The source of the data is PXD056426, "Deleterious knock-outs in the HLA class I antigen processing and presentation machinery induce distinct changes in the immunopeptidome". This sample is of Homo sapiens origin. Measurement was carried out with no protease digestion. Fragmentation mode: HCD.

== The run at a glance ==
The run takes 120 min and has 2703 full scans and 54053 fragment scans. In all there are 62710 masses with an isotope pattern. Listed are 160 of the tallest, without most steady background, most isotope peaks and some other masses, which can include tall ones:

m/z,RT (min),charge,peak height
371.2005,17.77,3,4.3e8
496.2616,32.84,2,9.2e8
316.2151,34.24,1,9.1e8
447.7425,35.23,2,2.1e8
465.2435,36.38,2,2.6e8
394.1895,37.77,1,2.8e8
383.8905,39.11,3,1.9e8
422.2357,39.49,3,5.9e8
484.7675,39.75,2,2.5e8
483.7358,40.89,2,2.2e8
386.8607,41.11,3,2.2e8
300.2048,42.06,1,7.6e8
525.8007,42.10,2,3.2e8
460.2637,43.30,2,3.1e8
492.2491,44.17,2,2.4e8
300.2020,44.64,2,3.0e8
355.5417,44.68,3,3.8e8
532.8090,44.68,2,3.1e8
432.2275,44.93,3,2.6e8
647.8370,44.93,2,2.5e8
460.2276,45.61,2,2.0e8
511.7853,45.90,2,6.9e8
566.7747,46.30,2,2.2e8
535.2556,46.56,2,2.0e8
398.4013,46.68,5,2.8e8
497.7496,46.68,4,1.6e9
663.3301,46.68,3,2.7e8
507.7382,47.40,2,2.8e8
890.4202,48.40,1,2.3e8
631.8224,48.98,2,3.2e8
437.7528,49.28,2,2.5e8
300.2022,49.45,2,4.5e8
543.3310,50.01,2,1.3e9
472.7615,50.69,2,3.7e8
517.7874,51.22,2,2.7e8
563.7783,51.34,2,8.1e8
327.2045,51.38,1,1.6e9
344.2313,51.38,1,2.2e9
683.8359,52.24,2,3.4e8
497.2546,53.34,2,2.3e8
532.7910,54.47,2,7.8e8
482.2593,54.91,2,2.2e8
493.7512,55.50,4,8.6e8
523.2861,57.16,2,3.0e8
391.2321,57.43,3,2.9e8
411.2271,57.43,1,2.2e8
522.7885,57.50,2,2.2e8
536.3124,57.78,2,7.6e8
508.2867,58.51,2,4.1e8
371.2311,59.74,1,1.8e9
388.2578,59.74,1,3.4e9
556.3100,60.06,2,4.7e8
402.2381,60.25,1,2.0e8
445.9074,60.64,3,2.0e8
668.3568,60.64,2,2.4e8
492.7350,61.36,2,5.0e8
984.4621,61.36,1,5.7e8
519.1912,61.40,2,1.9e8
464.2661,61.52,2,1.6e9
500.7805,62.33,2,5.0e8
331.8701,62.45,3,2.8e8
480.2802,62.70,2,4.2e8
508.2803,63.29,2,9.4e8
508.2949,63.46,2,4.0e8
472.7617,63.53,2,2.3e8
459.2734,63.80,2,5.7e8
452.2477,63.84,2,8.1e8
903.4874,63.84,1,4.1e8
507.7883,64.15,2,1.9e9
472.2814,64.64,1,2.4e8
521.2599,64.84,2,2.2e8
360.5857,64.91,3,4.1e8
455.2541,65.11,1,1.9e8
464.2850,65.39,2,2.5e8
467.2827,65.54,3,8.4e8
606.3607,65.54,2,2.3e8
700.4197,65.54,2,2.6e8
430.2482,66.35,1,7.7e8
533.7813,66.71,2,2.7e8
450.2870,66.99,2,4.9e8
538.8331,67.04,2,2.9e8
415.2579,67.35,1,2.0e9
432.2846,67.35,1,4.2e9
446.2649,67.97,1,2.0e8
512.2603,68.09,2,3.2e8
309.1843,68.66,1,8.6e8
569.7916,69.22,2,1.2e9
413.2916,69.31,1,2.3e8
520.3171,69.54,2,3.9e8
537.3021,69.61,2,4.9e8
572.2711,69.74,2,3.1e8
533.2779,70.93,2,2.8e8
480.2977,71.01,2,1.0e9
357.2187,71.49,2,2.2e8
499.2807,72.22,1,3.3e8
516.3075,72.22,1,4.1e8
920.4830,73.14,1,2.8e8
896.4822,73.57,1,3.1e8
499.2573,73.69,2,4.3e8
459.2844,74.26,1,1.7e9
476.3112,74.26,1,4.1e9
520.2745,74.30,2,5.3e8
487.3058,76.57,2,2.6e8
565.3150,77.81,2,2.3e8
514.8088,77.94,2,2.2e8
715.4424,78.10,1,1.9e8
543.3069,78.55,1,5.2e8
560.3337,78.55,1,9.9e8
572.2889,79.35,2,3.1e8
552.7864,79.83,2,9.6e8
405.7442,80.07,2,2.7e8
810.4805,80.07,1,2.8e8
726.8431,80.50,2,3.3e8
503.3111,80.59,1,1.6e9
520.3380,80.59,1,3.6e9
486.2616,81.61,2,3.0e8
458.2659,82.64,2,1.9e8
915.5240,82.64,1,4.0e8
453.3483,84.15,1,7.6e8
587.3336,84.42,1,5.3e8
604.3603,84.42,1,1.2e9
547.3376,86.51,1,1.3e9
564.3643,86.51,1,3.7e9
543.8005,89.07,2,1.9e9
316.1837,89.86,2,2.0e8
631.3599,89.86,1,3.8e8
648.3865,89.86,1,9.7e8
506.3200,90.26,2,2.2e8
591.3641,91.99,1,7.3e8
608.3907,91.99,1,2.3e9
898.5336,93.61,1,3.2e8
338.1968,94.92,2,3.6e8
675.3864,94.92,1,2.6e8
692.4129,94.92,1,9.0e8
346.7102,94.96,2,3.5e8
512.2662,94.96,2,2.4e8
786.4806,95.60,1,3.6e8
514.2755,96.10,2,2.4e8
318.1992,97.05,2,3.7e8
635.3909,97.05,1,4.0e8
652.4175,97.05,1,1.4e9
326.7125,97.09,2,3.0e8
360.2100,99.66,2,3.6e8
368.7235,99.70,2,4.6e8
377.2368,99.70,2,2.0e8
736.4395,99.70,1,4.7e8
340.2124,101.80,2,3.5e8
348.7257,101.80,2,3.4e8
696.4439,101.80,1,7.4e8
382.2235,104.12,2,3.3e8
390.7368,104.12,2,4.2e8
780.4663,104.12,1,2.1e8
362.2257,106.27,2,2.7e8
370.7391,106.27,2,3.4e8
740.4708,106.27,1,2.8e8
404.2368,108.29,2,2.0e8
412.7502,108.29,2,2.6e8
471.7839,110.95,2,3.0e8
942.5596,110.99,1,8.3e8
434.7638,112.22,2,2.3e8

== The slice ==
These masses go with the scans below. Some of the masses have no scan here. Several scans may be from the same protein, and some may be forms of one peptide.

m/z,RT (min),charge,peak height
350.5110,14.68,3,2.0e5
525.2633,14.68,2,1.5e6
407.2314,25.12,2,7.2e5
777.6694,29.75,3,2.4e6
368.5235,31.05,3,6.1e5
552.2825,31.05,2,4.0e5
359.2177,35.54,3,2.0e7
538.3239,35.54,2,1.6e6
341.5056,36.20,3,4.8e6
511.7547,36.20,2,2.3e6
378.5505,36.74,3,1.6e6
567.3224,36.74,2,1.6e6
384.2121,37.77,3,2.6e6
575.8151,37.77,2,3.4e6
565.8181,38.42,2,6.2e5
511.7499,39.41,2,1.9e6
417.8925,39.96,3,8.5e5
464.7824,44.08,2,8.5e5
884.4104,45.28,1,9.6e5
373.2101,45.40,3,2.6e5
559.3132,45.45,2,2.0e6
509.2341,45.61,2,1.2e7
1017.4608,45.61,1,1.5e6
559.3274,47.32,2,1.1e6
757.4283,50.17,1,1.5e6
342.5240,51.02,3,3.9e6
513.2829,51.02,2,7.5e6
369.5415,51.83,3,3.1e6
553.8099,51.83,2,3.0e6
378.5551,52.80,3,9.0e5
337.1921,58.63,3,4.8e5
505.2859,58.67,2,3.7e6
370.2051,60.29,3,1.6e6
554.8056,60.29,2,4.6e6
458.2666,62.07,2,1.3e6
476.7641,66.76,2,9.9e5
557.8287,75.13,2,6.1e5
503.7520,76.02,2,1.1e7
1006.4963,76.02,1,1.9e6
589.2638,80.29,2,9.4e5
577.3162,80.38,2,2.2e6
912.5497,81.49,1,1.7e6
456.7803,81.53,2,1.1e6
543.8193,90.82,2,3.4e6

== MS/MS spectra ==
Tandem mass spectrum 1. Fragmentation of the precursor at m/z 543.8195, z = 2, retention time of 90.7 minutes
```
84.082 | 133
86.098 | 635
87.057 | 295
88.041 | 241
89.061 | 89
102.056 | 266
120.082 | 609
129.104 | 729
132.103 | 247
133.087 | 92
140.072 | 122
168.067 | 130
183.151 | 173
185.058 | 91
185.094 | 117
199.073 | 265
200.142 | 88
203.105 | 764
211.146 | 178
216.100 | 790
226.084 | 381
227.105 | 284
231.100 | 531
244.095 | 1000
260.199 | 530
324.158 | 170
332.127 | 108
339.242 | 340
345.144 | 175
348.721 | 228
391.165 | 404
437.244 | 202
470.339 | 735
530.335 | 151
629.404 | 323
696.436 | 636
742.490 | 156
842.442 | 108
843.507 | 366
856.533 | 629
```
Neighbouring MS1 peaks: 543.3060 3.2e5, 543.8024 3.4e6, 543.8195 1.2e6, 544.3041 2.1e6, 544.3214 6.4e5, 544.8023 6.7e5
Matched peaks: 86.098 [immonium L/I], 87.057 [immonium N], 102.056 [immonium E], 132.103 [y(1)], 203.105 [a(2)], 231.100 [b(2)], 345.144 [b(3)], 530.335 [y(4)], 629.404 [y(5)], 742.490 [y(6)], 842.442 [b(7)], 856.533 [y(7)]
Proposed peptide: TENLVRELL, probability 99%
Protein: Phosphoserine aminotransferase (PSAT1, Q9Y617)
Apparently also in the isolation window: NEFPEPIKL, charge 2, m/z 543.80; its peaks: 244.095 [b(2)], 260.199 [y(2)], 391.165 [b(3)], 470.339 [y(4)], 696.436 [y(6)], 843.507 [y(7)]

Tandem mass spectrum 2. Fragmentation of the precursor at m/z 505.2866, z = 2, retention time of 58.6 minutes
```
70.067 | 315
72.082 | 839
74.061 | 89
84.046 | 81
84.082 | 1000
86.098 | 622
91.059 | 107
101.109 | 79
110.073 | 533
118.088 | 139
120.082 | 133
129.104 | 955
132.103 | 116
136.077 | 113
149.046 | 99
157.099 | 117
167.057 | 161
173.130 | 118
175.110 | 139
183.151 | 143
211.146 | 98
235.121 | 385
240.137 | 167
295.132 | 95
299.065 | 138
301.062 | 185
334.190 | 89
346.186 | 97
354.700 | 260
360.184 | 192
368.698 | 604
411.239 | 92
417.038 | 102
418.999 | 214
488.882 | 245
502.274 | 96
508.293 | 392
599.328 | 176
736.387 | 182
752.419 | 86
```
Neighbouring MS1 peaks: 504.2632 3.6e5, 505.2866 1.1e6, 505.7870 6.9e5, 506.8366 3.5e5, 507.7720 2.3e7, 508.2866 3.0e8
Matched peaks: 70.067 [immonium P], 72.082 [immonium V], 84.046 [immonium E-18], 84.082 [immonium K-17], 86.098 [immonium L/I], 101.109 [a(1)], 110.073 [immonium H], 118.088 [y(1)], 157.099 [y(2)-18], 175.110 [y(2)], 183.151 [LP-28 internal], 211.146 [LP internal], 235.121 [PH internal], 240.137 [b(2)-18], 334.190 [PHV internal], 360.184 [b(6)-17^2+], 368.698 [b(6)^2+], 411.239 [y(4)], 502.274 [b(4)], 508.293 [y(5)], 599.328 [b(5)], 736.387 [b(6)], 752.419 [y(7)]
Proposed peptide: KEMLPHVGV, probability 99%
Protein: DNA-directed RNA polymerase II subunit RPB2 (POLR2B, P30876)

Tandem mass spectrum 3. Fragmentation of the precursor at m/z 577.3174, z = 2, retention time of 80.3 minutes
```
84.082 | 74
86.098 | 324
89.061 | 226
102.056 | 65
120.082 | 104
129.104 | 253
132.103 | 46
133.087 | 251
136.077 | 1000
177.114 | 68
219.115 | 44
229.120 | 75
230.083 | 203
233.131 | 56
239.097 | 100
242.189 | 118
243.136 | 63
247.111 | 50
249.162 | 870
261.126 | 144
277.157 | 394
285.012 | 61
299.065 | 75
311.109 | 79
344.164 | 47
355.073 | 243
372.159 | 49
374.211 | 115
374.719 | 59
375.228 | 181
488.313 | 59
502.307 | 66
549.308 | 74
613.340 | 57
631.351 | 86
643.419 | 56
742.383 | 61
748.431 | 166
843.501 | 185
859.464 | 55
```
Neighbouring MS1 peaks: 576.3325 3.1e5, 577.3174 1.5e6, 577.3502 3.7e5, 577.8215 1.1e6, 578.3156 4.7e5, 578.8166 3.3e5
Matched peaks: 84.082 [immonium K-17], 86.098 [immonium L/I], 102.056 [immonium E], 136.077 [immonium Y], 229.120 [y(2)-18], 233.131 [PY-28 internal], 242.189 [LK internal], 243.136 [LE internal], 249.162 [a(2)], 261.126 [PY internal], 277.157 [b(2)], 374.211 [PYL internal], 374.719 [y(6)^2+], 375.228 [y(3)], 488.313 [y(4)], 502.307 [PYLK internal], 631.351 [PYLKE internal], 748.431 [y(6)], 859.464 [y(7)-18]
Proposed peptide: YLEPYLKEV, probability 99%
Protein: Cytochrome b-c1 complex subunit 7 (UQCRB, P14927)

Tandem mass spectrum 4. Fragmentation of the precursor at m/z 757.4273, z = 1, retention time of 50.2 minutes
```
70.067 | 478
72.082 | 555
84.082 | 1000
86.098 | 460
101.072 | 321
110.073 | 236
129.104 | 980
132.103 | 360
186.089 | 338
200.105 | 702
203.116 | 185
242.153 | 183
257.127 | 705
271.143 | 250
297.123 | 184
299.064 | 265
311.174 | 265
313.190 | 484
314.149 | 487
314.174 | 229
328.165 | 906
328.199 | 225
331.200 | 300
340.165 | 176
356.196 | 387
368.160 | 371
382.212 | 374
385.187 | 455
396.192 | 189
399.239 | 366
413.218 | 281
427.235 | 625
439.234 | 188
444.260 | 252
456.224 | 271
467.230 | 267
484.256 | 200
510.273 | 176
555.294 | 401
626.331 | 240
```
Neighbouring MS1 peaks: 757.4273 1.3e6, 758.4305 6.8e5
Matched peaks: 72.082 [immonium V], 86.098 [immonium L/I], 101.072 [immonium Q], 132.103 [y(1)], 186.089 [GGA internal], 242.153 [b(3)], 257.127 [GAQ internal], 271.143 [AQA internal], 313.190 [y(3)-18], 314.149 [GGAQ internal], 328.165 [GAQA internal], 328.199 [a(5)], 331.200 [y(3)], 356.196 [b(5)], 399.239 [a(6)], 427.235 [b(6)], 555.294 [b(7)], 626.331 [b(8)]
Proposed peptide: AAVGGAQAL, probability 95%
Protein: Xylulose kinase (XYLB, O75191)

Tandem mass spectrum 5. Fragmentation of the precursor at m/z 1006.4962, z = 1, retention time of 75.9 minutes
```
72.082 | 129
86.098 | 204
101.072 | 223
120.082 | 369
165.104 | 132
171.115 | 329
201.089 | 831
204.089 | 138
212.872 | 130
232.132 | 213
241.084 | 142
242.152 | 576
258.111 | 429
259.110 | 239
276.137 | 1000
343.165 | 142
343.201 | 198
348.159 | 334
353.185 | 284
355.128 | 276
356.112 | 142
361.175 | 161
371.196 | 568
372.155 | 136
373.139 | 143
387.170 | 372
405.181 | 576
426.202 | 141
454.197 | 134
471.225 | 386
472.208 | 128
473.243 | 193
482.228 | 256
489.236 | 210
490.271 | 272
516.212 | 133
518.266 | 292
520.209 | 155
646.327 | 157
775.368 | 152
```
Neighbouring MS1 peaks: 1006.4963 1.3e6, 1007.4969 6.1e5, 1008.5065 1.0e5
Matched peaks: 72.082 [immonium V], 86.098 [immonium L/I], 101.072 [immonium Q], 120.082 [immonium F], 171.115 [b(2)], 232.132 [y(2)], 242.152 [b(3)], 343.165 [y(3)-18], 343.201 [a(4)], 348.159 [AEF internal], 353.185 [b(4)-18], 361.175 [y(3)], 371.196 [b(4)], 372.155 [QEN internal], 387.170 [EFQ-18 internal], 405.181 [EFQ internal], 471.225 [y(4)-18], 472.208 [y(4)-17], 489.236 [y(4)], 490.271 [a(5)], 518.266 [b(5)], 646.327 [b(6)], 775.368 [b(7)]
Proposed peptide: GLAEFQENV, probability 99%
Protein: Kinetochore protein Spc25 (SPC25, Q9HBM1)

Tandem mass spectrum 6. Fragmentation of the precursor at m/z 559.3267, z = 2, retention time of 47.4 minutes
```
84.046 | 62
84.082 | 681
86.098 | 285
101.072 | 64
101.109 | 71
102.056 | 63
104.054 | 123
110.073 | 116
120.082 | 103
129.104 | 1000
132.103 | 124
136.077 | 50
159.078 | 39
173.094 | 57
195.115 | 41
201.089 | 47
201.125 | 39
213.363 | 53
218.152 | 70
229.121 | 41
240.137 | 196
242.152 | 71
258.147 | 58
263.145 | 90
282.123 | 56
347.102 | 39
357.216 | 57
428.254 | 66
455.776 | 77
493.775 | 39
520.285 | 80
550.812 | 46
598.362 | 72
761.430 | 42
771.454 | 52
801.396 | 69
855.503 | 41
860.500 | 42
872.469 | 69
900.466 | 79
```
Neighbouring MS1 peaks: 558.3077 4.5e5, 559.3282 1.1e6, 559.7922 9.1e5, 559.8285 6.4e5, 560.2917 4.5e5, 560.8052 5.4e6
Matched peaks: 84.046 [immonium E-18], 84.082 [immonium K-17], 86.098 [immonium L/I], 101.072 [immonium Q], 101.109 [a(1)], 102.056 [immonium E], 104.054 [immonium M], 132.103 [y(1)], 240.137 [b(2)-18], 258.147 [b(2)], 263.145 [y(2)], 357.216 [b(3)], 428.254 [b(7)^2+], 493.775 [b(8)^2+], 520.285 [y(4)], 550.812 [parent-17^2+], 598.362 [b(5)], 761.430 [y(6)], 855.503 [b(7)], 860.500 [y(7)]
Proposed peptide: KEVLQKEML, probability 99%
Protein: DNA-directed RNA polymerase II subunit RPB2 (POLR2B, P30876)

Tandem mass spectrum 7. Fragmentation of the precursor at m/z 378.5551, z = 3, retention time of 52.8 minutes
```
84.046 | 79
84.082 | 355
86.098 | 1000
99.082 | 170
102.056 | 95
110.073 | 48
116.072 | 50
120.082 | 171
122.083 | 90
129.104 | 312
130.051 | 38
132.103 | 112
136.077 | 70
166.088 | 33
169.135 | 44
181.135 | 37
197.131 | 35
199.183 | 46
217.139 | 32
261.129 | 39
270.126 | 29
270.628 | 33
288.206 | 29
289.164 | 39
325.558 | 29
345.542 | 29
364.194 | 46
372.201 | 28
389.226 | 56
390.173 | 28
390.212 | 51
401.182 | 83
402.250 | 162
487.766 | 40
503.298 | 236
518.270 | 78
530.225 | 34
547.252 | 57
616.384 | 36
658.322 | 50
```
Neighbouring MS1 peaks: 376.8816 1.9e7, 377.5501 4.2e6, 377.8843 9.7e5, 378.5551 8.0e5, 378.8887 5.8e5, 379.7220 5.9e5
Matched peaks: 84.046 [immonium E-18], 84.082 [immonium K-17], 86.098 [immonium L/I], 102.056 [immonium E], 132.103 [y(1)], 261.129 [M[Oxidation]L internal], 288.206 [y(2)], 372.201 [b(3)-17], 389.226 [b(3)], 390.173 [M[Oxidation]LE internal], 402.250 [y(3)], 503.298 [y(4)], 518.270 [b(4)], 616.384 [y(5)]
Proposed peptide: KM[Oxidation]LELTNRL, probability 99%
Protein: Centromere-associated protein E (CENPE, Q02224)

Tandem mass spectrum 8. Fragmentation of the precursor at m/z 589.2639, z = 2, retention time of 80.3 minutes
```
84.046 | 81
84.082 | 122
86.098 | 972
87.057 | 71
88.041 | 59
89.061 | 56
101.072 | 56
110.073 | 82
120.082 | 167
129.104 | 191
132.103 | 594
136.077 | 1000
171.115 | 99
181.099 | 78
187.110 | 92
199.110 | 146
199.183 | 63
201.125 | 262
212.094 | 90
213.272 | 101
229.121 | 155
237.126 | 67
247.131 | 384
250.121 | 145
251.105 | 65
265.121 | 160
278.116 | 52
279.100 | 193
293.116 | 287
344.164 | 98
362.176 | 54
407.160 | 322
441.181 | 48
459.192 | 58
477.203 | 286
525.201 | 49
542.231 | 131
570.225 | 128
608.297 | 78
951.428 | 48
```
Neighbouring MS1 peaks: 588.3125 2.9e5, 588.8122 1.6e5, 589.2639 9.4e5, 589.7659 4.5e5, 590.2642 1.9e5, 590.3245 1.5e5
Matched peaks: 84.046 [immonium E-18], 86.098 [immonium L/I], 87.057 [immonium N], 88.041 [immonium D], 132.103 [y(1)], 136.077 [immonium Y], 171.115 [PT-28 internal], 181.099 [PT-18 internal], 199.110 [PT internal], 229.121 [y(2)-18], 247.131 [y(2)], 250.121 [NY-28 internal], 251.105 [YD-28 internal], 265.121 [a(2)], 278.116 [NY internal], 279.100 [YD internal], 293.116 [b(2)], 344.164 [YPT-18 internal], 362.176 [YPT internal], 407.160 [b(3)], 477.203 [PTYD internal], 542.231 [a(4)], 570.225 [b(4)], 608.297 [y(5)]
Proposed peptide: YENYPTYDL, probability 99%
Protein: Protein DEK (DEK, P35659)

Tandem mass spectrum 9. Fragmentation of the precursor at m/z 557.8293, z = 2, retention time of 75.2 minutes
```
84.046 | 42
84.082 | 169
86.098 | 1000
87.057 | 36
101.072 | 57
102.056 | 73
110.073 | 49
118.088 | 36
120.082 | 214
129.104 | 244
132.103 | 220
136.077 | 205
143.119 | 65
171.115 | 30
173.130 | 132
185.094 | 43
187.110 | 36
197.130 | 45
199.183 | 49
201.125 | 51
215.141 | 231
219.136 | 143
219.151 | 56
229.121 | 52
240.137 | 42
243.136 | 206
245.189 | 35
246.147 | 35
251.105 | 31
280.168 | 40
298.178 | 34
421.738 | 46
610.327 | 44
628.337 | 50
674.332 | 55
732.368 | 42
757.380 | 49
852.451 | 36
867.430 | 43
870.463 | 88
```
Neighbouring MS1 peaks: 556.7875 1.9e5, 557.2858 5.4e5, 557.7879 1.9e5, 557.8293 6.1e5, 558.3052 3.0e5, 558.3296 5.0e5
Matched peaks: 84.046 [immonium E-18], 84.082 [immonium K-17], 86.098 [immonium L/I], 101.072 [immonium Q], 102.056 [immonium E], 132.103 [y(1)], 215.141 [a(2)], 243.136 [b(2)], 245.189 [y(2)], 757.380 [b(6)], 852.451 [b(7)-18], 870.463 [b(7)]
Proposed peptide: LEEEQKLIL, probability 90%; ELQKEIEIL, probability 5%
The evidence is split between these peptides.
Protein: Large subunit GTPase 1 homolog (LSG1, Q9H089)

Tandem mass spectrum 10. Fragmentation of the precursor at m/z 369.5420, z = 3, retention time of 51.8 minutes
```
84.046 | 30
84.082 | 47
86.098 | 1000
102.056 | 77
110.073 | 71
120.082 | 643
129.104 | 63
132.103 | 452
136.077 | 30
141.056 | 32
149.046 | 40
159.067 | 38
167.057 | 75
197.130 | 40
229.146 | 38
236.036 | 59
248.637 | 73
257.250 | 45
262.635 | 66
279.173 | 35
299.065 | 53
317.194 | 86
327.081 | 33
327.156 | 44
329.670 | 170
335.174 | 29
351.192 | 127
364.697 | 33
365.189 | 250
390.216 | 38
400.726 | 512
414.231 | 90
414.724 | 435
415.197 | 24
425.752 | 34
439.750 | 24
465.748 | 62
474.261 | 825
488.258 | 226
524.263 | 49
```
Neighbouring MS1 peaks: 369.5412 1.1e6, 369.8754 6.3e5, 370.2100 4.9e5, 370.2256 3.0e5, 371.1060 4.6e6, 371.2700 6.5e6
Matched peaks: 84.046 [immonium E-18], 86.098 [immonium L/I], 102.056 [immonium E], 120.082 [immonium F], 132.103 [y(1)], 279.173 [y(2)], 329.670 [b(5)^2+], 365.189 [b(6)^2+], 414.724 [b(7)^2+], 415.197 [b(3)], 488.258 [b(8)^2+]
Proposed peptide: REESRAVFL, probability 99%
Protein: Serine/threonine-protein phosphatase 2A regulatory subunit B'' subunit gamma (PPP2R3C, Q969Q6)

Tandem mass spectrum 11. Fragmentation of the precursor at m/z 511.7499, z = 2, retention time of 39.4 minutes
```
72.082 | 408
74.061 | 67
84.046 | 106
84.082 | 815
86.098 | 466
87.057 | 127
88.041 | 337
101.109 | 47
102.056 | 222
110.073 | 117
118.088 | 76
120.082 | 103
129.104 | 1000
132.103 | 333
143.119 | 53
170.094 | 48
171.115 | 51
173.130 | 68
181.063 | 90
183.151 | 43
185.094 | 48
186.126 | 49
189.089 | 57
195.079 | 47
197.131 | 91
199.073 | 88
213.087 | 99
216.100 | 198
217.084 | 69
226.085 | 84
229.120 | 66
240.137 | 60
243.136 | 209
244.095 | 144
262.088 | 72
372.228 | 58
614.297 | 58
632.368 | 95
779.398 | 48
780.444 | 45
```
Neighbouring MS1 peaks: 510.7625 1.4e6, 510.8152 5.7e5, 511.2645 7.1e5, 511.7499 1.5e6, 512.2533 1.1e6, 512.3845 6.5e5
Matched peaks: 72.082 [immonium V], 84.046 [immonium E-18], 84.082 [immonium K-17], 86.098 [immonium L/I], 87.057 [a(1)], 101.109 [immonium K], 102.056 [immonium E], 132.103 [y(1)], 216.100 [a(2)], 226.085 [b(2)-18], 243.136 [y(2)-18], 244.095 [b(2)], 372.228 [SGKV internal], 632.368 [y(6)], 779.398 [y(7)]
Proposed peptide: NEM[Oxidation]SGKVEL, probability 90%
Protein: LIM and calponin homology domains-containing protein 1 (LIMCH1, Q9UPQ0)

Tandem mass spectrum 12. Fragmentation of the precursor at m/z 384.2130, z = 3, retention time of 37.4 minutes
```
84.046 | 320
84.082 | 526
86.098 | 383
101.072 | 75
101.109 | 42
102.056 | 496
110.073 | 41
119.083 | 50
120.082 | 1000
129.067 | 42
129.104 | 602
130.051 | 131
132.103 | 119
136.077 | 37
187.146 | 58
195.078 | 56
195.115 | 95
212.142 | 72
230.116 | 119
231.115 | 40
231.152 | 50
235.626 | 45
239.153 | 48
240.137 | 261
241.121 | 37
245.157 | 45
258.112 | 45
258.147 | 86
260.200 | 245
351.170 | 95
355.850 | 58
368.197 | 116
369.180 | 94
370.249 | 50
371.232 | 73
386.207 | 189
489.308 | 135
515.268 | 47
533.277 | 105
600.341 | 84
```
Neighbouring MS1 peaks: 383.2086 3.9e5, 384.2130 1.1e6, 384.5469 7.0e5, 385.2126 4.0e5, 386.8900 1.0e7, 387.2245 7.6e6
Matched peaks: 84.046 [immonium E-18], 84.082 [immonium K-17], 86.098 [immonium L/I], 101.072 [immonium Q], 101.109 [a(1)], 102.056 [immonium E], 120.082 [immonium F], 132.103 [y(1)], 230.116 [TQ internal], 231.115 [TQ internal iso1], 240.137 [b(2)-18], 241.121 [b(2)-17], 245.157 [y(4)^2+], 258.112 [EQ internal], 258.147 [b(2)], 260.200 [y(2)], 368.197 [b(3)-18], 369.180 [b(3)-17], 370.249 [y(3)-18], 371.232 [y(3)-17], 386.207 [b(3)], 489.308 [y(4)], 515.268 [b(4)-18], 533.277 [b(4)], 600.341 [y(5)-18]
Proposed peptide: KEQFETQKL, probability 99%
Protein: Centromere-associated protein E (CENPE, Q02224)

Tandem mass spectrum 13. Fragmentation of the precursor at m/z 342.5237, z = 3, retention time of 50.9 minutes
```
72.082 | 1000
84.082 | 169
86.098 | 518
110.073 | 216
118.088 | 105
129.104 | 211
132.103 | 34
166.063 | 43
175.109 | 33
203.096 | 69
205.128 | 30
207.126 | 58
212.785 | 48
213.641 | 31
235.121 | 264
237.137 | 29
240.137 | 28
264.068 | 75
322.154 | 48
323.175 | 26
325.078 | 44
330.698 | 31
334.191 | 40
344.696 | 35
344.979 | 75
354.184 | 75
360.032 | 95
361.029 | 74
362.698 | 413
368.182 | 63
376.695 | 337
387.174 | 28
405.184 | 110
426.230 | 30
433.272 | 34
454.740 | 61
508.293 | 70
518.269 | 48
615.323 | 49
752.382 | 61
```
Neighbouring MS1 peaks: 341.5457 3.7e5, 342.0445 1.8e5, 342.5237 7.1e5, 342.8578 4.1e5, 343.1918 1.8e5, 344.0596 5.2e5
Compared with scan 2, this peptide measures about 15.99 Da heavier. The peaks in common include that scan's y(1), y(2) and y(5). Moved by the same mass, divided by the ion's charge: that scan's b(4) to 518.269, b(5) to 615.323, b(6) to 752.382, b(6)^2+ to 376.695.
Matched peaks: 72.082 [immonium V], 84.082 [immonium K-17], 86.098 [immonium L/I], 110.073 [immonium H], 118.088 [y(1)], 175.109 [y(2)], 203.096 [b(3)^2+], 207.126 [PH-28 internal], 235.121 [PH internal], 237.137 [HV internal], 240.137 [b(2)-18], 334.191 [PHV internal], 368.182 [b(6)-17^2+], 376.695 [b(6)^2+], 387.174 [b(3)-18], 405.184 [b(3)], 426.230 [b(7)^2+], 454.740 [b(8)^2+], 508.293 [y(5)], 518.269 [b(4)], 615.323 [b(5)], 752.382 [b(6)]
Proposed peptide: KEM[Oxidation]LPHVGV, probability 99%
Protein: DNA-directed RNA polymerase II subunit RPB2 (POLR2B, P30876)

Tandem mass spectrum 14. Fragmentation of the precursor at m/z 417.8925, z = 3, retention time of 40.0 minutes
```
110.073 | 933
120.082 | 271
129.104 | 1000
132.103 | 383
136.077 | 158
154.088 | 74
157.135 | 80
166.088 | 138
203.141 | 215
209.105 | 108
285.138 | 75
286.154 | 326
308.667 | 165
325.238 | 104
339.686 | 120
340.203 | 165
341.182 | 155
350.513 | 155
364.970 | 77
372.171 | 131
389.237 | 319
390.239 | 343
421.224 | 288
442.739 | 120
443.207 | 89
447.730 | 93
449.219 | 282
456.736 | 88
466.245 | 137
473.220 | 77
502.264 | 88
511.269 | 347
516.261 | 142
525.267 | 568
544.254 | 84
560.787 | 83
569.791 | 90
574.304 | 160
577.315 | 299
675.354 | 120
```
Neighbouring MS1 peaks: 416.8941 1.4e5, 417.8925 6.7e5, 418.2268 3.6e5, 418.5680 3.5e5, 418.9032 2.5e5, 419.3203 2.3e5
Matched peaks: 110.073 [immonium H], 120.082 [immonium F], 132.103 [y(1)], 136.077 [immonium Y], 203.141 [y(2)], 209.105 [HA internal], 285.138 [FH internal], 286.154 [b(2)], 339.686 [b(5)^2+], 340.203 [y(3)], 372.171 [SFH internal], 421.224 [a(3)], 443.207 [SFHA internal], 447.730 [b(7)-18^2+], 449.219 [b(3)], 456.736 [b(7)^2+], 473.220 [TSFH internal], 516.261 [b(8)-18^2+], 525.267 [b(8)^2+], 560.787 [b(9)^2+], 574.304 [y(5)], 577.315 [b(4)], 675.354 [y(6)]
Proposed peptide: REYKTSFHAL, probability 99%
Protein: Mitochondrial 2-oxoglutarate/malate carrier protein (SLC25A11, Q02978)

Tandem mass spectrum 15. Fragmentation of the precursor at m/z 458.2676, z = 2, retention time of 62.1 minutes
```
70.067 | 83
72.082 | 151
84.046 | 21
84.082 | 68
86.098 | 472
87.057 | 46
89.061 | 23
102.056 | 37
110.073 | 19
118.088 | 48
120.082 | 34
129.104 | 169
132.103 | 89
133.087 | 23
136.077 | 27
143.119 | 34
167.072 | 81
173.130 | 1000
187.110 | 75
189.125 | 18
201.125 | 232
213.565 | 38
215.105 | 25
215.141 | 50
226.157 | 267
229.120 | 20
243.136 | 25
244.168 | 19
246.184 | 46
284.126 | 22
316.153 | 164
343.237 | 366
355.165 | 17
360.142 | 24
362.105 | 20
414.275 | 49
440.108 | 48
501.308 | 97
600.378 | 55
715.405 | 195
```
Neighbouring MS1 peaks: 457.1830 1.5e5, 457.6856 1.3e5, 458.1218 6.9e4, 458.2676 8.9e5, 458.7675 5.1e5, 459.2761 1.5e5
Matched peaks: 70.067 [immonium P], 72.082 [immonium V], 84.082 [immonium K-17], 86.098 [immonium L/I], 118.088 [y(1)], 173.130 [a(2)], 187.110 [VS internal], 201.125 [b(2)], 215.105 [DV internal], 226.157 [PK internal], 229.120 [LD internal], 246.184 [y(2)], 316.153 [b(3)], 343.237 [y(3)], 414.275 [y(4)], 501.308 [y(5)], 600.378 [y(6)], 715.405 [y(7)]
Proposed peptide: SLDVSAPKV, probability 99%
Protein: Protein AHNAK2 (AHNAK2, Q8IVF2)

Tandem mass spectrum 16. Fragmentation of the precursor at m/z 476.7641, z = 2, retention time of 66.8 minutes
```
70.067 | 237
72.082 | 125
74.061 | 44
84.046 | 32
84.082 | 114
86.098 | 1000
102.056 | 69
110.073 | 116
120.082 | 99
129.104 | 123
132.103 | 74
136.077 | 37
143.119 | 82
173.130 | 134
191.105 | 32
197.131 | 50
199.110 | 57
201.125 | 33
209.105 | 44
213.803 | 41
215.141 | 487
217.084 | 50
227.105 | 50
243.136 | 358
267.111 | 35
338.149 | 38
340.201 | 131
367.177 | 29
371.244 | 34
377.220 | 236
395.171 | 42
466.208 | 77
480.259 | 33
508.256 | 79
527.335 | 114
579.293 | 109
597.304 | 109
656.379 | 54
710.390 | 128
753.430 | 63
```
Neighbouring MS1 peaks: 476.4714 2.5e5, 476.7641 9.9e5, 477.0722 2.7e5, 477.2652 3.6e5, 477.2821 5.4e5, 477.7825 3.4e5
Matched peaks: 84.046 [immonium E-18], 86.098 [immonium L/I], 102.056 [immonium E], 110.073 [immonium H], 132.103 [y(1)], 209.105 [HA internal], 215.141 [a(2)], 243.136 [b(2)], 267.111 [EH internal], 338.149 [AEH internal], 340.201 [y(3)], 395.171 [GAEH internal], 579.293 [y(6)-18], 597.304 [y(6)], 710.390 [y(7)]
Proposed peptide: LELGAEHAL, probability 99%
Protein: RCC1 domain-containing protein 1 (RCCD1, A6NED2)

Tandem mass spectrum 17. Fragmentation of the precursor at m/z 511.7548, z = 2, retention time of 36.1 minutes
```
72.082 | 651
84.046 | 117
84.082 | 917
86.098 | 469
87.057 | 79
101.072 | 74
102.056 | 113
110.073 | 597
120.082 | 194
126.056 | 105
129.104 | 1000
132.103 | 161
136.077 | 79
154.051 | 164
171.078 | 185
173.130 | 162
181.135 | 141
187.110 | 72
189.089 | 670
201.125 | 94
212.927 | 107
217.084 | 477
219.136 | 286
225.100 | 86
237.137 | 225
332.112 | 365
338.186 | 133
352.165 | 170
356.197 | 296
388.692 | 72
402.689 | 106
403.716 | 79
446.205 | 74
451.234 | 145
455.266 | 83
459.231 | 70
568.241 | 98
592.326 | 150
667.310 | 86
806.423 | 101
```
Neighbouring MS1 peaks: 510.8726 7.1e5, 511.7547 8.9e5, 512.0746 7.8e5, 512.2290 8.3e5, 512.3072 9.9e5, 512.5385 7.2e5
Matched peaks: 72.082 [immonium V], 84.046 [immonium E-18], 86.098 [immonium L/I], 102.056 [immonium E], 110.073 [immonium H], 132.103 [y(1)], 189.089 [a(2)], 201.125 [y(2)-18], 217.084 [b(2)], 219.136 [y(2)], 225.100 [HS internal], 237.137 [VH internal], 332.112 [b(3)], 338.186 [y(3)-18], 352.165 [DVH internal], 356.197 [y(3)], 402.689 [b(7)^2+], 403.716 [y(7)^2+], 446.205 [b(8)^2+], 451.234 [DVHV internal], 455.266 [y(4)], 459.231 [y(8)-18^2+], 568.241 [b(5)], 592.326 [y(5)], 667.310 [b(6)], 806.423 [y(7)]
Proposed peptide: SEDVHVHSL, probability 99%
Protein: Acyl-coenzyme A thioesterase 8 (ACOT8, O14734)

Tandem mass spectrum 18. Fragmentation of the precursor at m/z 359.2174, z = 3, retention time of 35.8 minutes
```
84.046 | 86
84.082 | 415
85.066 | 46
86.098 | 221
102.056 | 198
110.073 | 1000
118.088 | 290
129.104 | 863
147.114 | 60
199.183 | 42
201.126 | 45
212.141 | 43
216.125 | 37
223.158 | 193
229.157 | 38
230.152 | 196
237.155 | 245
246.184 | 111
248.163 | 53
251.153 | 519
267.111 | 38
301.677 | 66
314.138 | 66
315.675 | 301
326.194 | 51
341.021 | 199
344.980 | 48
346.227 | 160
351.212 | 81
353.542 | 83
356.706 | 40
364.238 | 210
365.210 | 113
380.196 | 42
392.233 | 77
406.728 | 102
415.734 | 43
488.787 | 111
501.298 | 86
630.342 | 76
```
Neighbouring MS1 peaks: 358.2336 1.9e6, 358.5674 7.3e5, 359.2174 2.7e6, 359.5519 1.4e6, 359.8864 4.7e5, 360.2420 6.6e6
Matched peaks: 84.046 [immonium E-18], 84.082 [immonium K-17], 86.098 [immonium L/I], 102.056 [immonium E], 110.073 [immonium H], 118.088 [y(1)], 201.126 [VT internal], 212.141 [TK-18 internal], 223.158 [a(2)], 229.157 [y(2)-17], 230.152 [TK internal], 246.184 [y(2)], 251.153 [b(2)], 267.111 [HE internal], 315.675 [b(5)^2+], 346.227 [b(3)-18], 353.542 [parent-17^3+], 356.706 [y(6)^2+], 364.238 [b(3)], 365.210 [b(6)^2+], 380.196 [IHE internal], 406.728 [b(7)-18^2+], 415.734 [b(7)^2+], 501.298 [b(4)], 630.342 [b(5)]
Proposed peptide: HLIHEVTKV, probability 99%
Protein: Neutral alpha-glucosidase AB (GANAB, Q14697)

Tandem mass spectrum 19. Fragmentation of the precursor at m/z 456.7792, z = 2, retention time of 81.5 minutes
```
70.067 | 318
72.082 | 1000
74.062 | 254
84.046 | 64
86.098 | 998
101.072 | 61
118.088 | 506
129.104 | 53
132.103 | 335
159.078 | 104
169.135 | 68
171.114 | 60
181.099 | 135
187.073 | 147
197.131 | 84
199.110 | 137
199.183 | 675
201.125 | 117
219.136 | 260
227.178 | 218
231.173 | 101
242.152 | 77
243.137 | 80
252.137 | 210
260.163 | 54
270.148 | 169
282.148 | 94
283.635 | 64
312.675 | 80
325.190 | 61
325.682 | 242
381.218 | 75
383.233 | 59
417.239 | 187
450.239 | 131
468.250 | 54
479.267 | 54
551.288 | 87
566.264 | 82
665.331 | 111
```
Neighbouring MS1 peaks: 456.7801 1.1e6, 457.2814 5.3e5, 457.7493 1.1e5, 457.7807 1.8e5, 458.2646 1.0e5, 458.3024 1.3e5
Matched peaks: 70.067 [immonium P], 72.082 [immonium V], 74.062 [immonium T], 86.098 [immonium L/I], 118.088 [y(1)], 171.114 [PT-28 internal], 181.099 [PT-18 internal], 199.110 [PT internal], 199.183 [a(2)], 201.125 [y(2)-18], 219.136 [y(2)], 227.178 [b(2)], 252.137 [PTA-18 internal], 270.148 [PTA internal], 383.233 [LPTA internal], 417.239 [y(4)], 468.250 [PTAPT internal]
Proposed peptide: LLPTAPTTV, probability 90%
Protein: Activating transcription factor 7-interacting protein 1 (ATF7IP, Q6VMQ6)

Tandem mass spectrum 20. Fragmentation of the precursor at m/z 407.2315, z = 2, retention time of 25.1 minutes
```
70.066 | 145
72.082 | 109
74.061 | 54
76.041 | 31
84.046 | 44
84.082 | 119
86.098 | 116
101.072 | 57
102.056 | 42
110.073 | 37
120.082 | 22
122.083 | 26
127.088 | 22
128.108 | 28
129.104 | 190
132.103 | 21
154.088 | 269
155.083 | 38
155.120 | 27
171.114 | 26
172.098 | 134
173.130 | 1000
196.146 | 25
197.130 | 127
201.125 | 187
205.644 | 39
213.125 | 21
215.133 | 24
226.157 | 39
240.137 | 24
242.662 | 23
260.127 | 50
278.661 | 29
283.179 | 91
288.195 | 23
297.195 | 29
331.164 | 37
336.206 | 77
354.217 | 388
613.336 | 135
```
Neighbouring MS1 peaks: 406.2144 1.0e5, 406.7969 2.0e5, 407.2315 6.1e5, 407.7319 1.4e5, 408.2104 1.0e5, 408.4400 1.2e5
Matched peaks: 70.066 [immonium P], 72.082 [immonium V], 74.061 [a(1)], 76.041 [y(1)], 84.082 [immonium K-17], 127.088 [GP-28 internal], 155.083 [GP internal], 173.130 [a(2)], 201.125 [b(2)], 226.157 [PK internal], 240.137 [b(3)-18], 260.127 [y(3)], 278.661 [y(6)^2+], 283.179 [GPK internal], 297.195 [PKA internal], 331.164 [y(4)], 354.217 [GPKA internal], 613.336 [y(7)]
Proposed peptide: TVGPKAPSG, probability 99%
Protein: Histone H2AX (H2AX, P16104)

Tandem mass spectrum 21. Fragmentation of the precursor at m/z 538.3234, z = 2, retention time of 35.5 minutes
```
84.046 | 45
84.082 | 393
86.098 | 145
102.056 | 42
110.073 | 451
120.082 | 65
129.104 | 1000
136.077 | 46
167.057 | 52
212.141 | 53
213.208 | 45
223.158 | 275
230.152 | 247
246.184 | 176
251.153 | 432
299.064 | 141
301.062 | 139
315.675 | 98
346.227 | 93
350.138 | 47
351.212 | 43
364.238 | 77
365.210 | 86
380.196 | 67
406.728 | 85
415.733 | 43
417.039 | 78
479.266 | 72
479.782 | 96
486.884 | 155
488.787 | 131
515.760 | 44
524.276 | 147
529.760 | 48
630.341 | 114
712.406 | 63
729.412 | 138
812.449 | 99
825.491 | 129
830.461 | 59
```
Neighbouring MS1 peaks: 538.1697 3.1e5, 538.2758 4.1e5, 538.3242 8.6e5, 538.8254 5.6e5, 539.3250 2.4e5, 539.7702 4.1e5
The same neutral mass as scan 18, at another charge and at about the same time. Recurring here: that scan's b(2), b(3), b(5), b(5)^2+, b(6)^2+, b(7)^2+ and y(2).
Matched peaks: 84.046 [immonium E-18], 84.082 [immonium K-17], 86.098 [immonium L/I], 102.056 [immonium E], 110.073 [immonium H], 212.141 [TK-18 internal], 223.158 [a(2)], 230.152 [TK internal], 246.184 [y(2)], 251.153 [b(2)], 315.675 [b(5)^2+], 346.227 [b(3)-18], 364.238 [b(3)], 365.210 [b(6)^2+], 380.196 [IHE internal], 406.728 [b(7)-18^2+], 415.733 [b(7)^2+], 479.266 [IHEV internal], 479.782 [b(8)^2+], 630.341 [b(5)], 712.406 [y(6)], 729.412 [b(6)], 812.449 [b(7)-18], 825.491 [y(7)], 830.461 [b(7)]
Proposed peptide: HLIHEVTKV, probability 99%
Protein: Neutral alpha-glucosidase AB (GANAB, Q14697)

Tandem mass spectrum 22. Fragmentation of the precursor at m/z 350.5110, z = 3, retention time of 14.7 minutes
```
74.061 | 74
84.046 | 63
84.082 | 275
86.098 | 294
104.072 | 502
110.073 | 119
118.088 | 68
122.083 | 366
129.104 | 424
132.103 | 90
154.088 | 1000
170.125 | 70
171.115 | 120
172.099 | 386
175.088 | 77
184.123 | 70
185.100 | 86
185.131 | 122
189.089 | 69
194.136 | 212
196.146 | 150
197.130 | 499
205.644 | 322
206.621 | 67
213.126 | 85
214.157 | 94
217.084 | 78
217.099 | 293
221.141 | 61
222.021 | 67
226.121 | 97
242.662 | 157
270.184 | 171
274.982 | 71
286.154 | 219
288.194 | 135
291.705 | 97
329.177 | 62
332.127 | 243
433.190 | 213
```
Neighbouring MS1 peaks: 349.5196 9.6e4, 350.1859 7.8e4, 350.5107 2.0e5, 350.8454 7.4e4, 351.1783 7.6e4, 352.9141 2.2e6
Matched peaks: 84.046 [immonium E-18], 84.082 [immonium K-17], 86.098 [immonium L/I], 132.103 [y(1)], 217.099 [b(3)^2+], 286.154 [b(2)], 329.177 [parent-64^3+], 433.190 [b(3)]
Proposed peptide: REM[Oxidation]AGDNKL, probability 90%
Protein: Stress-70 protein, mitochondrial (HSPA9, P38646)

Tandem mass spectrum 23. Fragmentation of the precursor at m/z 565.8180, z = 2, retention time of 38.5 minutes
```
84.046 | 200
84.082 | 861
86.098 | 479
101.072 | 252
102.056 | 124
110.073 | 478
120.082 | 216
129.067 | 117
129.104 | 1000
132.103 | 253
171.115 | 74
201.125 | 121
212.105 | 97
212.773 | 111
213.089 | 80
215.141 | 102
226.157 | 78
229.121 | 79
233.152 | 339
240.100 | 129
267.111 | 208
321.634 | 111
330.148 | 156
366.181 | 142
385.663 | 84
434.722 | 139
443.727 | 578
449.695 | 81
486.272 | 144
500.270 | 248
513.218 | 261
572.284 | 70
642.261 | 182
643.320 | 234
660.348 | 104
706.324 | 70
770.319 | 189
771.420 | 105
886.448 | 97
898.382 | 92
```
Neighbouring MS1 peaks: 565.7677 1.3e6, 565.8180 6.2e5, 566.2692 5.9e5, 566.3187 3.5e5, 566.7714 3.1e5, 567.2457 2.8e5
Matched peaks: 84.046 [immonium E-18], 84.082 [immonium K-17], 86.098 [immonium L/I], 101.072 [immonium Q], 102.056 [immonium E], 132.103 [y(1)], 434.722 [b(8)-18^2+], 443.727 [b(8)^2+], 500.270 [b(9)^2+], 572.284 [b(5)], 643.320 [b(6)], 771.420 [b(7)], 886.448 [b(8)]
Proposed peptide: RESQAAKDLL, probability 99%
Protein: Sorting nexin-6 (SNX6, Q9UNH7)
Apparently also in the isolation window: HEVM[Oxidation]EQQTL, charge 2, m/z 565.77; its peaks: 233.152 [y(2)], 267.111 [b(2)], 366.181 [b(3)], 513.218 [b(4)], 642.261 [b(5)], 770.319 [b(6)], 898.382 [b(7)]

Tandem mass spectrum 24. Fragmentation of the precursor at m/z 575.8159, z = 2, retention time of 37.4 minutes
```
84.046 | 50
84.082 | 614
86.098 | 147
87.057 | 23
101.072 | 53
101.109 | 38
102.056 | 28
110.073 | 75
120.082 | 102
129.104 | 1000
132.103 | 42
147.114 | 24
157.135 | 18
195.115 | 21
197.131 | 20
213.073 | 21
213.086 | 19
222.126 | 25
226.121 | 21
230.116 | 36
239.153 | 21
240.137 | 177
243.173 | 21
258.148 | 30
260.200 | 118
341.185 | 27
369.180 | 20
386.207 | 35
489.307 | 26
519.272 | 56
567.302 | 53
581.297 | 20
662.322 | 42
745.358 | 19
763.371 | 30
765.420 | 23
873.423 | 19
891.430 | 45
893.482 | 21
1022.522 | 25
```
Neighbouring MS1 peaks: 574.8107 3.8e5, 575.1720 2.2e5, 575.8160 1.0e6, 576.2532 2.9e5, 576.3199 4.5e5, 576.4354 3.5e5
The same neutral mass as scan 12, in a different charge state and at about the same time. Shared peaks include scan 12's b(2), b(3), y(1), y(2) and y(4).
Matched peaks: 84.046 [immonium E-18], 84.082 [immonium K-17], 86.098 [immonium L/I], 101.072 [immonium Q], 101.109 [a(1)], 102.056 [immonium E], 120.082 [immonium F], 132.103 [y(1)], 240.137 [b(2)-18], 243.173 [y(2)-17], 258.148 [b(2)], 260.200 [y(2)], 369.180 [b(3)-17], 386.207 [b(3)], 489.307 [y(4)], 567.302 [parent-17^2+], 662.322 [b(5)], 745.358 [b(6)-18], 763.371 [b(6)], 765.420 [y(6)], 873.423 [b(7)-18], 891.430 [b(7)], 893.482 [y(7)], 1022.522 [y(8)]
Proposed peptide: KEQFETQKL, probability 99%
Protein: Centromere-associated protein E (CENPE, Q02224)

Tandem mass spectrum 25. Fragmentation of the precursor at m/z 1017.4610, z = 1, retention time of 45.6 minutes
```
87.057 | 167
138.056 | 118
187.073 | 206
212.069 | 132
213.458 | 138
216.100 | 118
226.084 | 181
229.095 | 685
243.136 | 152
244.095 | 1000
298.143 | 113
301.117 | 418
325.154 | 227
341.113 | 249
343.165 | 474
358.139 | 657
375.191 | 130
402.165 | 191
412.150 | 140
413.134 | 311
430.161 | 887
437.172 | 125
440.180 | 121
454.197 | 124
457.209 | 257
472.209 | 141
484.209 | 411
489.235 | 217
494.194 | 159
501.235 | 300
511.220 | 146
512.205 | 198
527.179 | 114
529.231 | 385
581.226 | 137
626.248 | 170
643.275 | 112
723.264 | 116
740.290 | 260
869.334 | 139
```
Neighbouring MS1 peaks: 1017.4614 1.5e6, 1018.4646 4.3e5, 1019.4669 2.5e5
Matched peaks: 87.057 [immonium N], 187.073 [b(2)], 243.136 [y(2)-18], 301.117 [b(3)], 325.154 [NEV-18 internal], 343.165 [NEV internal], 358.139 [NNE internal], 375.191 [y(3)], 402.165 [a(4)], 412.150 [b(4)-18], 413.134 [b(4)-17], 430.161 [b(4)], 457.209 [NEVN internal], 472.209 [y(4)-17], 489.235 [y(4)], 501.235 [a(5)], 511.220 [b(5)-18], 512.205 [b(5)-17], 529.231 [b(5)], 626.248 [b(6)-17], 643.275 [b(6)], 740.290 [b(7)-17], 869.334 [b(8)-17]
Proposed peptide: GENEVNNEL, probability 99%
Protein: CYFIP-related Rac1 interactor B (CYRIB, Q9NUQ9)

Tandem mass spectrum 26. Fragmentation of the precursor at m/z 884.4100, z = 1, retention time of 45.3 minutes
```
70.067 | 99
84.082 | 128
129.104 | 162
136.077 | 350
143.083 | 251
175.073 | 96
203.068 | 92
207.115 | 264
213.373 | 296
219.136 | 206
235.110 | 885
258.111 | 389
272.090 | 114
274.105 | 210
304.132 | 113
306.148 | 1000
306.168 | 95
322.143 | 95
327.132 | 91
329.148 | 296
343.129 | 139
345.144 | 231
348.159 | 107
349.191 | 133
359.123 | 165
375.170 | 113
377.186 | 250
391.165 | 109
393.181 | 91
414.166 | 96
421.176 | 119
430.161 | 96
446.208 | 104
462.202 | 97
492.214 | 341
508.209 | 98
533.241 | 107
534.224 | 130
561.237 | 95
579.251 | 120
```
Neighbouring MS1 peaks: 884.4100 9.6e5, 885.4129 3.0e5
Matched peaks: 136.077 [immonium Y], 143.083 [AA internal], 175.073 [SS internal], 203.068 [DS internal], 207.115 [a(2)], 219.136 [y(2)], 235.110 [b(2)], 258.111 [AAD internal], 274.105 [ADS internal], 306.148 [b(3)], 306.168 [y(3)], 329.148 [AAAD internal], 345.144 [AADS internal], 349.191 [a(4)], 377.186 [b(4)], 492.214 [b(5)], 561.237 [b(6)-18], 579.251 [b(6)]
Proposed peptide: YAAADSSSL, probability 99%
Protein: Zinc finger protein 64 (ZFP64, Q9NTW7)

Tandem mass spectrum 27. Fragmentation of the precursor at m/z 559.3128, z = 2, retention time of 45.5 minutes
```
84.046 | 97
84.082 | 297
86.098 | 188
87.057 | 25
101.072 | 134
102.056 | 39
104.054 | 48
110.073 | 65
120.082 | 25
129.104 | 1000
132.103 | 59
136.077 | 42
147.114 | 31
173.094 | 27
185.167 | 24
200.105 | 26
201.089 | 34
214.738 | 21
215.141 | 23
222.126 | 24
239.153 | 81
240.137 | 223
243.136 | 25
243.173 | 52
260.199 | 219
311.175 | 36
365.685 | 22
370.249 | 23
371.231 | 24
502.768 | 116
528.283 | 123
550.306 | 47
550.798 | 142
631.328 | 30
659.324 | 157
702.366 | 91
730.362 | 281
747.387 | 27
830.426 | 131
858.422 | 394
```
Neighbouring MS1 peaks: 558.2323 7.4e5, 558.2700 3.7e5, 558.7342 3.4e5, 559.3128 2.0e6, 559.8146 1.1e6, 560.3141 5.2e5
Matched peaks: 84.046 [immonium E-18], 84.082 [immonium K-17], 86.098 [immonium L/I], 101.072 [immonium Q], 102.056 [immonium E], 104.054 [immonium M], 132.103 [y(1)], 200.105 [AQ internal], 215.141 [EI-28 internal], 243.136 [EI internal], 243.173 [y(2)-17], 260.199 [y(2)], 365.685 [b(6)^2+], 370.249 [y(3)-18], 528.283 [b(4)], 550.306 [parent-18^2+], 550.798 [parent-17^2+], 631.328 [a(5)], 659.324 [b(5)], 702.366 [a(6)], 730.362 [b(6)], 830.426 [a(7)], 858.422 [b(7)]
Proposed peptide: REIEMAQKL, probability 99%
Protein: Focal adhesion kinase 1 (PTK2, Q05397)

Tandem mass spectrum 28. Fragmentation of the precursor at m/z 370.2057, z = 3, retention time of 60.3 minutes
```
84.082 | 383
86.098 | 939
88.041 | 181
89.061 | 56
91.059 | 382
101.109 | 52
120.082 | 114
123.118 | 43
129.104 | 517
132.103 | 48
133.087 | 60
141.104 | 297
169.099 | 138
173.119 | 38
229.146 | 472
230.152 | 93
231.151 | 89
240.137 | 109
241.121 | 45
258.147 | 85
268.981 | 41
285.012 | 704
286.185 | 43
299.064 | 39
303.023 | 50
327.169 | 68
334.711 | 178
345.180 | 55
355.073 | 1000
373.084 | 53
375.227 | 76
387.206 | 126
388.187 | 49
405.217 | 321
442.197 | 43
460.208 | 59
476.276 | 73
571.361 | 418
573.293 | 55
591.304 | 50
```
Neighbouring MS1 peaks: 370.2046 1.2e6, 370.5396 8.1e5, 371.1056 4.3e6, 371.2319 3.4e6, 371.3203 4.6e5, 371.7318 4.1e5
Matched peaks: 84.082 [immonium K-17], 86.098 [immonium L/I], 88.041 [immonium D], 101.109 [a(1)], 120.082 [immonium F], 132.103 [y(1)], 230.152 [a(2)], 240.137 [b(2)-18], 241.121 [b(2)-17], 258.147 [b(2)], 327.169 [DTK-18 internal], 345.180 [DTK internal], 375.227 [y(3)], 387.206 [b(3)-18], 388.187 [b(3)-17], 405.217 [b(3)], 460.208 [DTKD internal], 476.276 [y(4)], 573.293 [y(5)-18], 591.304 [y(5)]
Proposed peptide: KEFLDTKDL, probability 99%
Protein: Inactive phospholipase C-like protein 2 (PLCL2, Q9UPR0)

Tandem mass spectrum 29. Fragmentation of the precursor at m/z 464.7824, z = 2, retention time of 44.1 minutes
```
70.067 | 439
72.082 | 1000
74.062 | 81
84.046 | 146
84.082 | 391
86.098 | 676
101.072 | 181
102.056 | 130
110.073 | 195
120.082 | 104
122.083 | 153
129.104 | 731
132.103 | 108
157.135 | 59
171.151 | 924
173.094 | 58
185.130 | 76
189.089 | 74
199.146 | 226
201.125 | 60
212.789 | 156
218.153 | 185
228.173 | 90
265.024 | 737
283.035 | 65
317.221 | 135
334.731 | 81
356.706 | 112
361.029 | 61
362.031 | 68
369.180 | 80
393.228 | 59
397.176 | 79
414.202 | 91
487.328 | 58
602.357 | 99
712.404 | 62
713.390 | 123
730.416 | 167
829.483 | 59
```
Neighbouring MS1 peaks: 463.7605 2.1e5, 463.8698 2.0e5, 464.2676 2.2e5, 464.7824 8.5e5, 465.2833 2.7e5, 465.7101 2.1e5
Matched peaks: 72.082 [immonium V], 84.046 [immonium Q-17], 84.082 [immonium K-17], 86.098 [immonium L/I], 101.072 [immonium Q], 171.151 [a(2)], 199.146 [b(2)], 201.125 [y(2)-17], 218.153 [y(2)], 228.173 [VK internal], 317.221 [y(3)], 356.706 [y(7)-18^2+], 414.202 [QDGI internal], 487.328 [y(5)], 602.357 [y(6)], 712.404 [y(7)-18], 713.390 [y(7)-17], 730.416 [y(7)], 829.483 [y(8)]
Proposed peptide: VVQDGIVKA, probability 99%
Protein: Peroxiredoxin-5, mitochondrial (PRDX5, P30044)

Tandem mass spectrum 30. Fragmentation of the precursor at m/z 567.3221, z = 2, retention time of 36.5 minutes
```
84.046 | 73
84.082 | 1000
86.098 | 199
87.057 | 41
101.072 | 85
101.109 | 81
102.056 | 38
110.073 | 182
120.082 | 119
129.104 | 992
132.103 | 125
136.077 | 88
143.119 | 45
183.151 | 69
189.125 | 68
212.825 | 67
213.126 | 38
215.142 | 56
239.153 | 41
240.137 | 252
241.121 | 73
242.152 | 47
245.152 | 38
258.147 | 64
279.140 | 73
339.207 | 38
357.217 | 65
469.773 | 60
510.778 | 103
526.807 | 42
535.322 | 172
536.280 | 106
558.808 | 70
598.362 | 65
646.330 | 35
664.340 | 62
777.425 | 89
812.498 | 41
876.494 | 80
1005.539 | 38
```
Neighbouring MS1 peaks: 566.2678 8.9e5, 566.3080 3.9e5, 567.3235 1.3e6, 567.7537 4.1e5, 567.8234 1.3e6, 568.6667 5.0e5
Against scan 6, this peptide measures about 15.99 Da heavier. Recurring here: that scan's b(2), b(3), b(5) and y(1). Moved by the same mass: scan 6's y(2) to 279.140, y(4) to 536.280, y(6) to 777.425, y(7) to 876.494.
Matched peaks: 84.046 [immonium E-18], 84.082 [immonium K-17], 86.098 [immonium L/I], 101.072 [immonium Q], 101.109 [a(1)], 102.056 [immonium E], 132.103 [y(1)], 215.142 [y(2)-64], 240.137 [b(2)-18], 241.121 [b(2)-17], 258.147 [b(2)], 279.140 [y(2)], 339.207 [b(3)-18], 357.217 [b(3)], 535.322 [parent-64^2+], 536.280 [y(4)], 558.808 [parent-17^2+], 598.362 [b(5)], 646.330 [y(5)-18], 664.340 [y(5)], 777.425 [y(6)], 812.498 [y(7)-64], 876.494 [y(7)], 1005.539 [y(8)]
Proposed peptide: KEVLQKEM[Oxidation]L, probability 99%
Protein: DNA-directed RNA polymerase II subunit RPB2 (POLR2B, P30876)

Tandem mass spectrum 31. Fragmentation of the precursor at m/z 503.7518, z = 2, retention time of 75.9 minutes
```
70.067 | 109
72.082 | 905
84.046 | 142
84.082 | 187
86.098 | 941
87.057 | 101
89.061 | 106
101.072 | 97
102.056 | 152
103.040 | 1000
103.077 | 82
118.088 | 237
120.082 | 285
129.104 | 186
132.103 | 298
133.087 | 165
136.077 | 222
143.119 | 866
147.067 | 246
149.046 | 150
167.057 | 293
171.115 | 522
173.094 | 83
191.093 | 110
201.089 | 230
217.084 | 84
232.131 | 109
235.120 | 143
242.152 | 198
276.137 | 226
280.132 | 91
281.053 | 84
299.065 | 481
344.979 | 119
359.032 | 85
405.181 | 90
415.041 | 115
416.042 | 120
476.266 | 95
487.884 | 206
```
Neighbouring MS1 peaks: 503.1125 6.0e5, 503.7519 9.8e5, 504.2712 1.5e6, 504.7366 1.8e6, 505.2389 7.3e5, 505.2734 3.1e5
The same neutral mass as scan 5, at another charge and at about the same time. Shared peaks include that scan's b(2), b(3) and y(2).
Matched peaks: 72.082 [immonium V], 84.046 [immonium E-18], 86.098 [immonium L/I], 87.057 [immonium N], 101.072 [immonium Q], 102.056 [immonium E], 118.088 [y(1)], 120.082 [immonium F], 143.119 [a(2)], 171.115 [b(2)], 173.094 [AE-28 internal], 201.089 [AE internal], 232.131 [y(2)], 242.152 [b(3)], 276.137 [FQ internal], 405.181 [EFQ internal]
Proposed peptide: GLAEFQENV, probability 98%
Protein: Kinetochore protein Spc25 (SPC25, Q9HBM1)

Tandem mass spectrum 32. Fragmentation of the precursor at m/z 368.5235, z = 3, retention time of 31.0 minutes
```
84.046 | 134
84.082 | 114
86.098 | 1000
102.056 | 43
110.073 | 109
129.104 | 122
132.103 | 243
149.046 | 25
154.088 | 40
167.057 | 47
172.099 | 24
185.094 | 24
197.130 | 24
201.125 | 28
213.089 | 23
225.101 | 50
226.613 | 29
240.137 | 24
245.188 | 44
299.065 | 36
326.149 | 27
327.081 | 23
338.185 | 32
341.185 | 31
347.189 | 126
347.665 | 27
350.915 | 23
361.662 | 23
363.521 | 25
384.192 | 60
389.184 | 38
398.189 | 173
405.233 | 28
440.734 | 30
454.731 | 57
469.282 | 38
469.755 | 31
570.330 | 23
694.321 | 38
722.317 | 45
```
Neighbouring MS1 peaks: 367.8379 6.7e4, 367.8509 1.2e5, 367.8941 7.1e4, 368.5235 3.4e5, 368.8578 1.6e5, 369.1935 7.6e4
Matched peaks: 84.046 [immonium E-18], 84.082 [immonium K-17], 86.098 [immonium L/I], 102.056 [immonium E], 110.073 [immonium H], 132.103 [y(1)], 213.089 [b(2)-64], 225.101 [SH internal], 245.188 [y(2)], 326.149 [TSH internal], 338.185 [SHI internal], 347.189 [parent-64^3+], 361.662 [b(6)^2+], 405.233 [y(7)-18^2+], 469.282 [y(4)], 469.755 [y(8)-18^2+], 570.330 [y(5)], 694.321 [a(6)], 722.317 [b(6)]
Proposed peptide: M[Oxidation]EEKTSHIL, probability 99%
Protein: Golgin subfamily B member 1 (GOLGB1, Q14789)

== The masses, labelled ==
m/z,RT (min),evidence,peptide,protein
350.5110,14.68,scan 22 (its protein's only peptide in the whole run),REM[Oxidation]AGDNKL,HSPA9 (rests on one peptide)
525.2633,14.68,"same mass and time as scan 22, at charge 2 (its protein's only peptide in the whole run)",REM[Oxidation]AGDNKL,HSPA9 (rests on one peptide)
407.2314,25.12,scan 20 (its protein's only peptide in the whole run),TVGPKAPSG,H2AX (rests on one peptide)
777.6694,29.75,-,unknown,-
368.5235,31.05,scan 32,M[Oxidation]EEKTSHIL,GOLGB1
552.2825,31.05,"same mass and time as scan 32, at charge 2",M[Oxidation]EEKTSHIL,GOLGB1
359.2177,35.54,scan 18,HLIHEVTKV,GANAB
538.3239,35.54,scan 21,HLIHEVTKV,GANAB
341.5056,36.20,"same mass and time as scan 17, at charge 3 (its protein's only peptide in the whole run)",SEDVHVHSL,ACOT8 (rests on one peptide)
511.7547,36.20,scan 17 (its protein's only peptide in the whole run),SEDVHVHSL,ACOT8 (rests on one peptide)
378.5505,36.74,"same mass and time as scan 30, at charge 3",KEVLQKEM[Oxidation]L,POLR2B
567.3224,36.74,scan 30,KEVLQKEM[Oxidation]L,POLR2B
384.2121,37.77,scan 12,KEQFETQKL,CENPE
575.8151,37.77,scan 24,KEQFETQKL,CENPE
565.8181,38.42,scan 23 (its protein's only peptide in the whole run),RESQAAKDLL,SNX6 (rests on one peptide)
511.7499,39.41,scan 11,NEM[Oxidation]SGKVEL,LIMCH1
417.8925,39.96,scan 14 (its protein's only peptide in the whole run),REYKTSFHAL,SLC25A11 (rests on one peptide)
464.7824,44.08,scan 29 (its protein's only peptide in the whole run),VVQDGIVKA,PRDX5 (rests on one peptide)
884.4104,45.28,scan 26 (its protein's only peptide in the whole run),YAAADSSSL,ZFP64 (rests on one peptide)
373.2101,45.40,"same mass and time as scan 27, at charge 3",REIEMAQKL,PTK2
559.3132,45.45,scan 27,REIEMAQKL,PTK2
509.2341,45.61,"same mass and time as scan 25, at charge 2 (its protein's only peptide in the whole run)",GENEVNNEL,CYRIB (rests on one peptide)
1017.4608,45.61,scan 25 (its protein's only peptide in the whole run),GENEVNNEL,CYRIB (rests on one peptide)
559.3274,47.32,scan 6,KEVLQKEML,POLR2B
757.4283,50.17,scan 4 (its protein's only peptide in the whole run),AAVGGAQAL,XYLB (rests on one peptide)
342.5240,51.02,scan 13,KEM[Oxidation]LPHVGV,POLR2B
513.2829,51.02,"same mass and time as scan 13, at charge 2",KEM[Oxidation]LPHVGV,POLR2B
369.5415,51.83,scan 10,REESRAVFL,PPP2R3C
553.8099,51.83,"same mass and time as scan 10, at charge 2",REESRAVFL,PPP2R3C
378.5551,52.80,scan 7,KM[Oxidation]LELTNRL,CENPE
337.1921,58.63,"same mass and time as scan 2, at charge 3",KEMLPHVGV,POLR2B
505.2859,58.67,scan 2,KEMLPHVGV,POLR2B
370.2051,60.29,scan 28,KEFLDTKDL,PLCL2
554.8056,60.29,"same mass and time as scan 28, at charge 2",KEFLDTKDL,PLCL2
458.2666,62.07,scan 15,SLDVSAPKV,AHNAK2
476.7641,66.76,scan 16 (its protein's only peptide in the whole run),LELGAEHAL,RCCD1 (rests on one peptide)
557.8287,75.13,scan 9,LEEEQKLIL,LSG1
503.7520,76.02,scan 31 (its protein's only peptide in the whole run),GLAEFQENV,SPC25 (rests on one peptide)
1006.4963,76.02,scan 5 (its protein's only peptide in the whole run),GLAEFQENV,SPC25 (rests on one peptide)
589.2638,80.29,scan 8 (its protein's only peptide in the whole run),YENYPTYDL,DEK (rests on one peptide)
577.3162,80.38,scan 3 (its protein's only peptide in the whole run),YLEPYLKEV,UQCRB (rests on one peptide)
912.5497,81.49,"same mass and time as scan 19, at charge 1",LLPTAPTTV,ATF7IP
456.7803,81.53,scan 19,LLPTAPTTV,ATF7IP
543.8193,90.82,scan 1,TENLVRELL,PSAT1

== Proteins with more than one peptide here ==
- Scans 2, 6, 13 and 30: 2 peptides of DNA-directed RNA polymerase II subunit RPB2 (POLR2B, P30876). These scans cover residues 340-353 of its 1174 residues.
- Scans 7, 12 and 24: 2 peptides of Centromere-associated protein E (CENPE, Q02224). These scans cover residues 1570-1578 and 1650-1658 of its 2701 residues.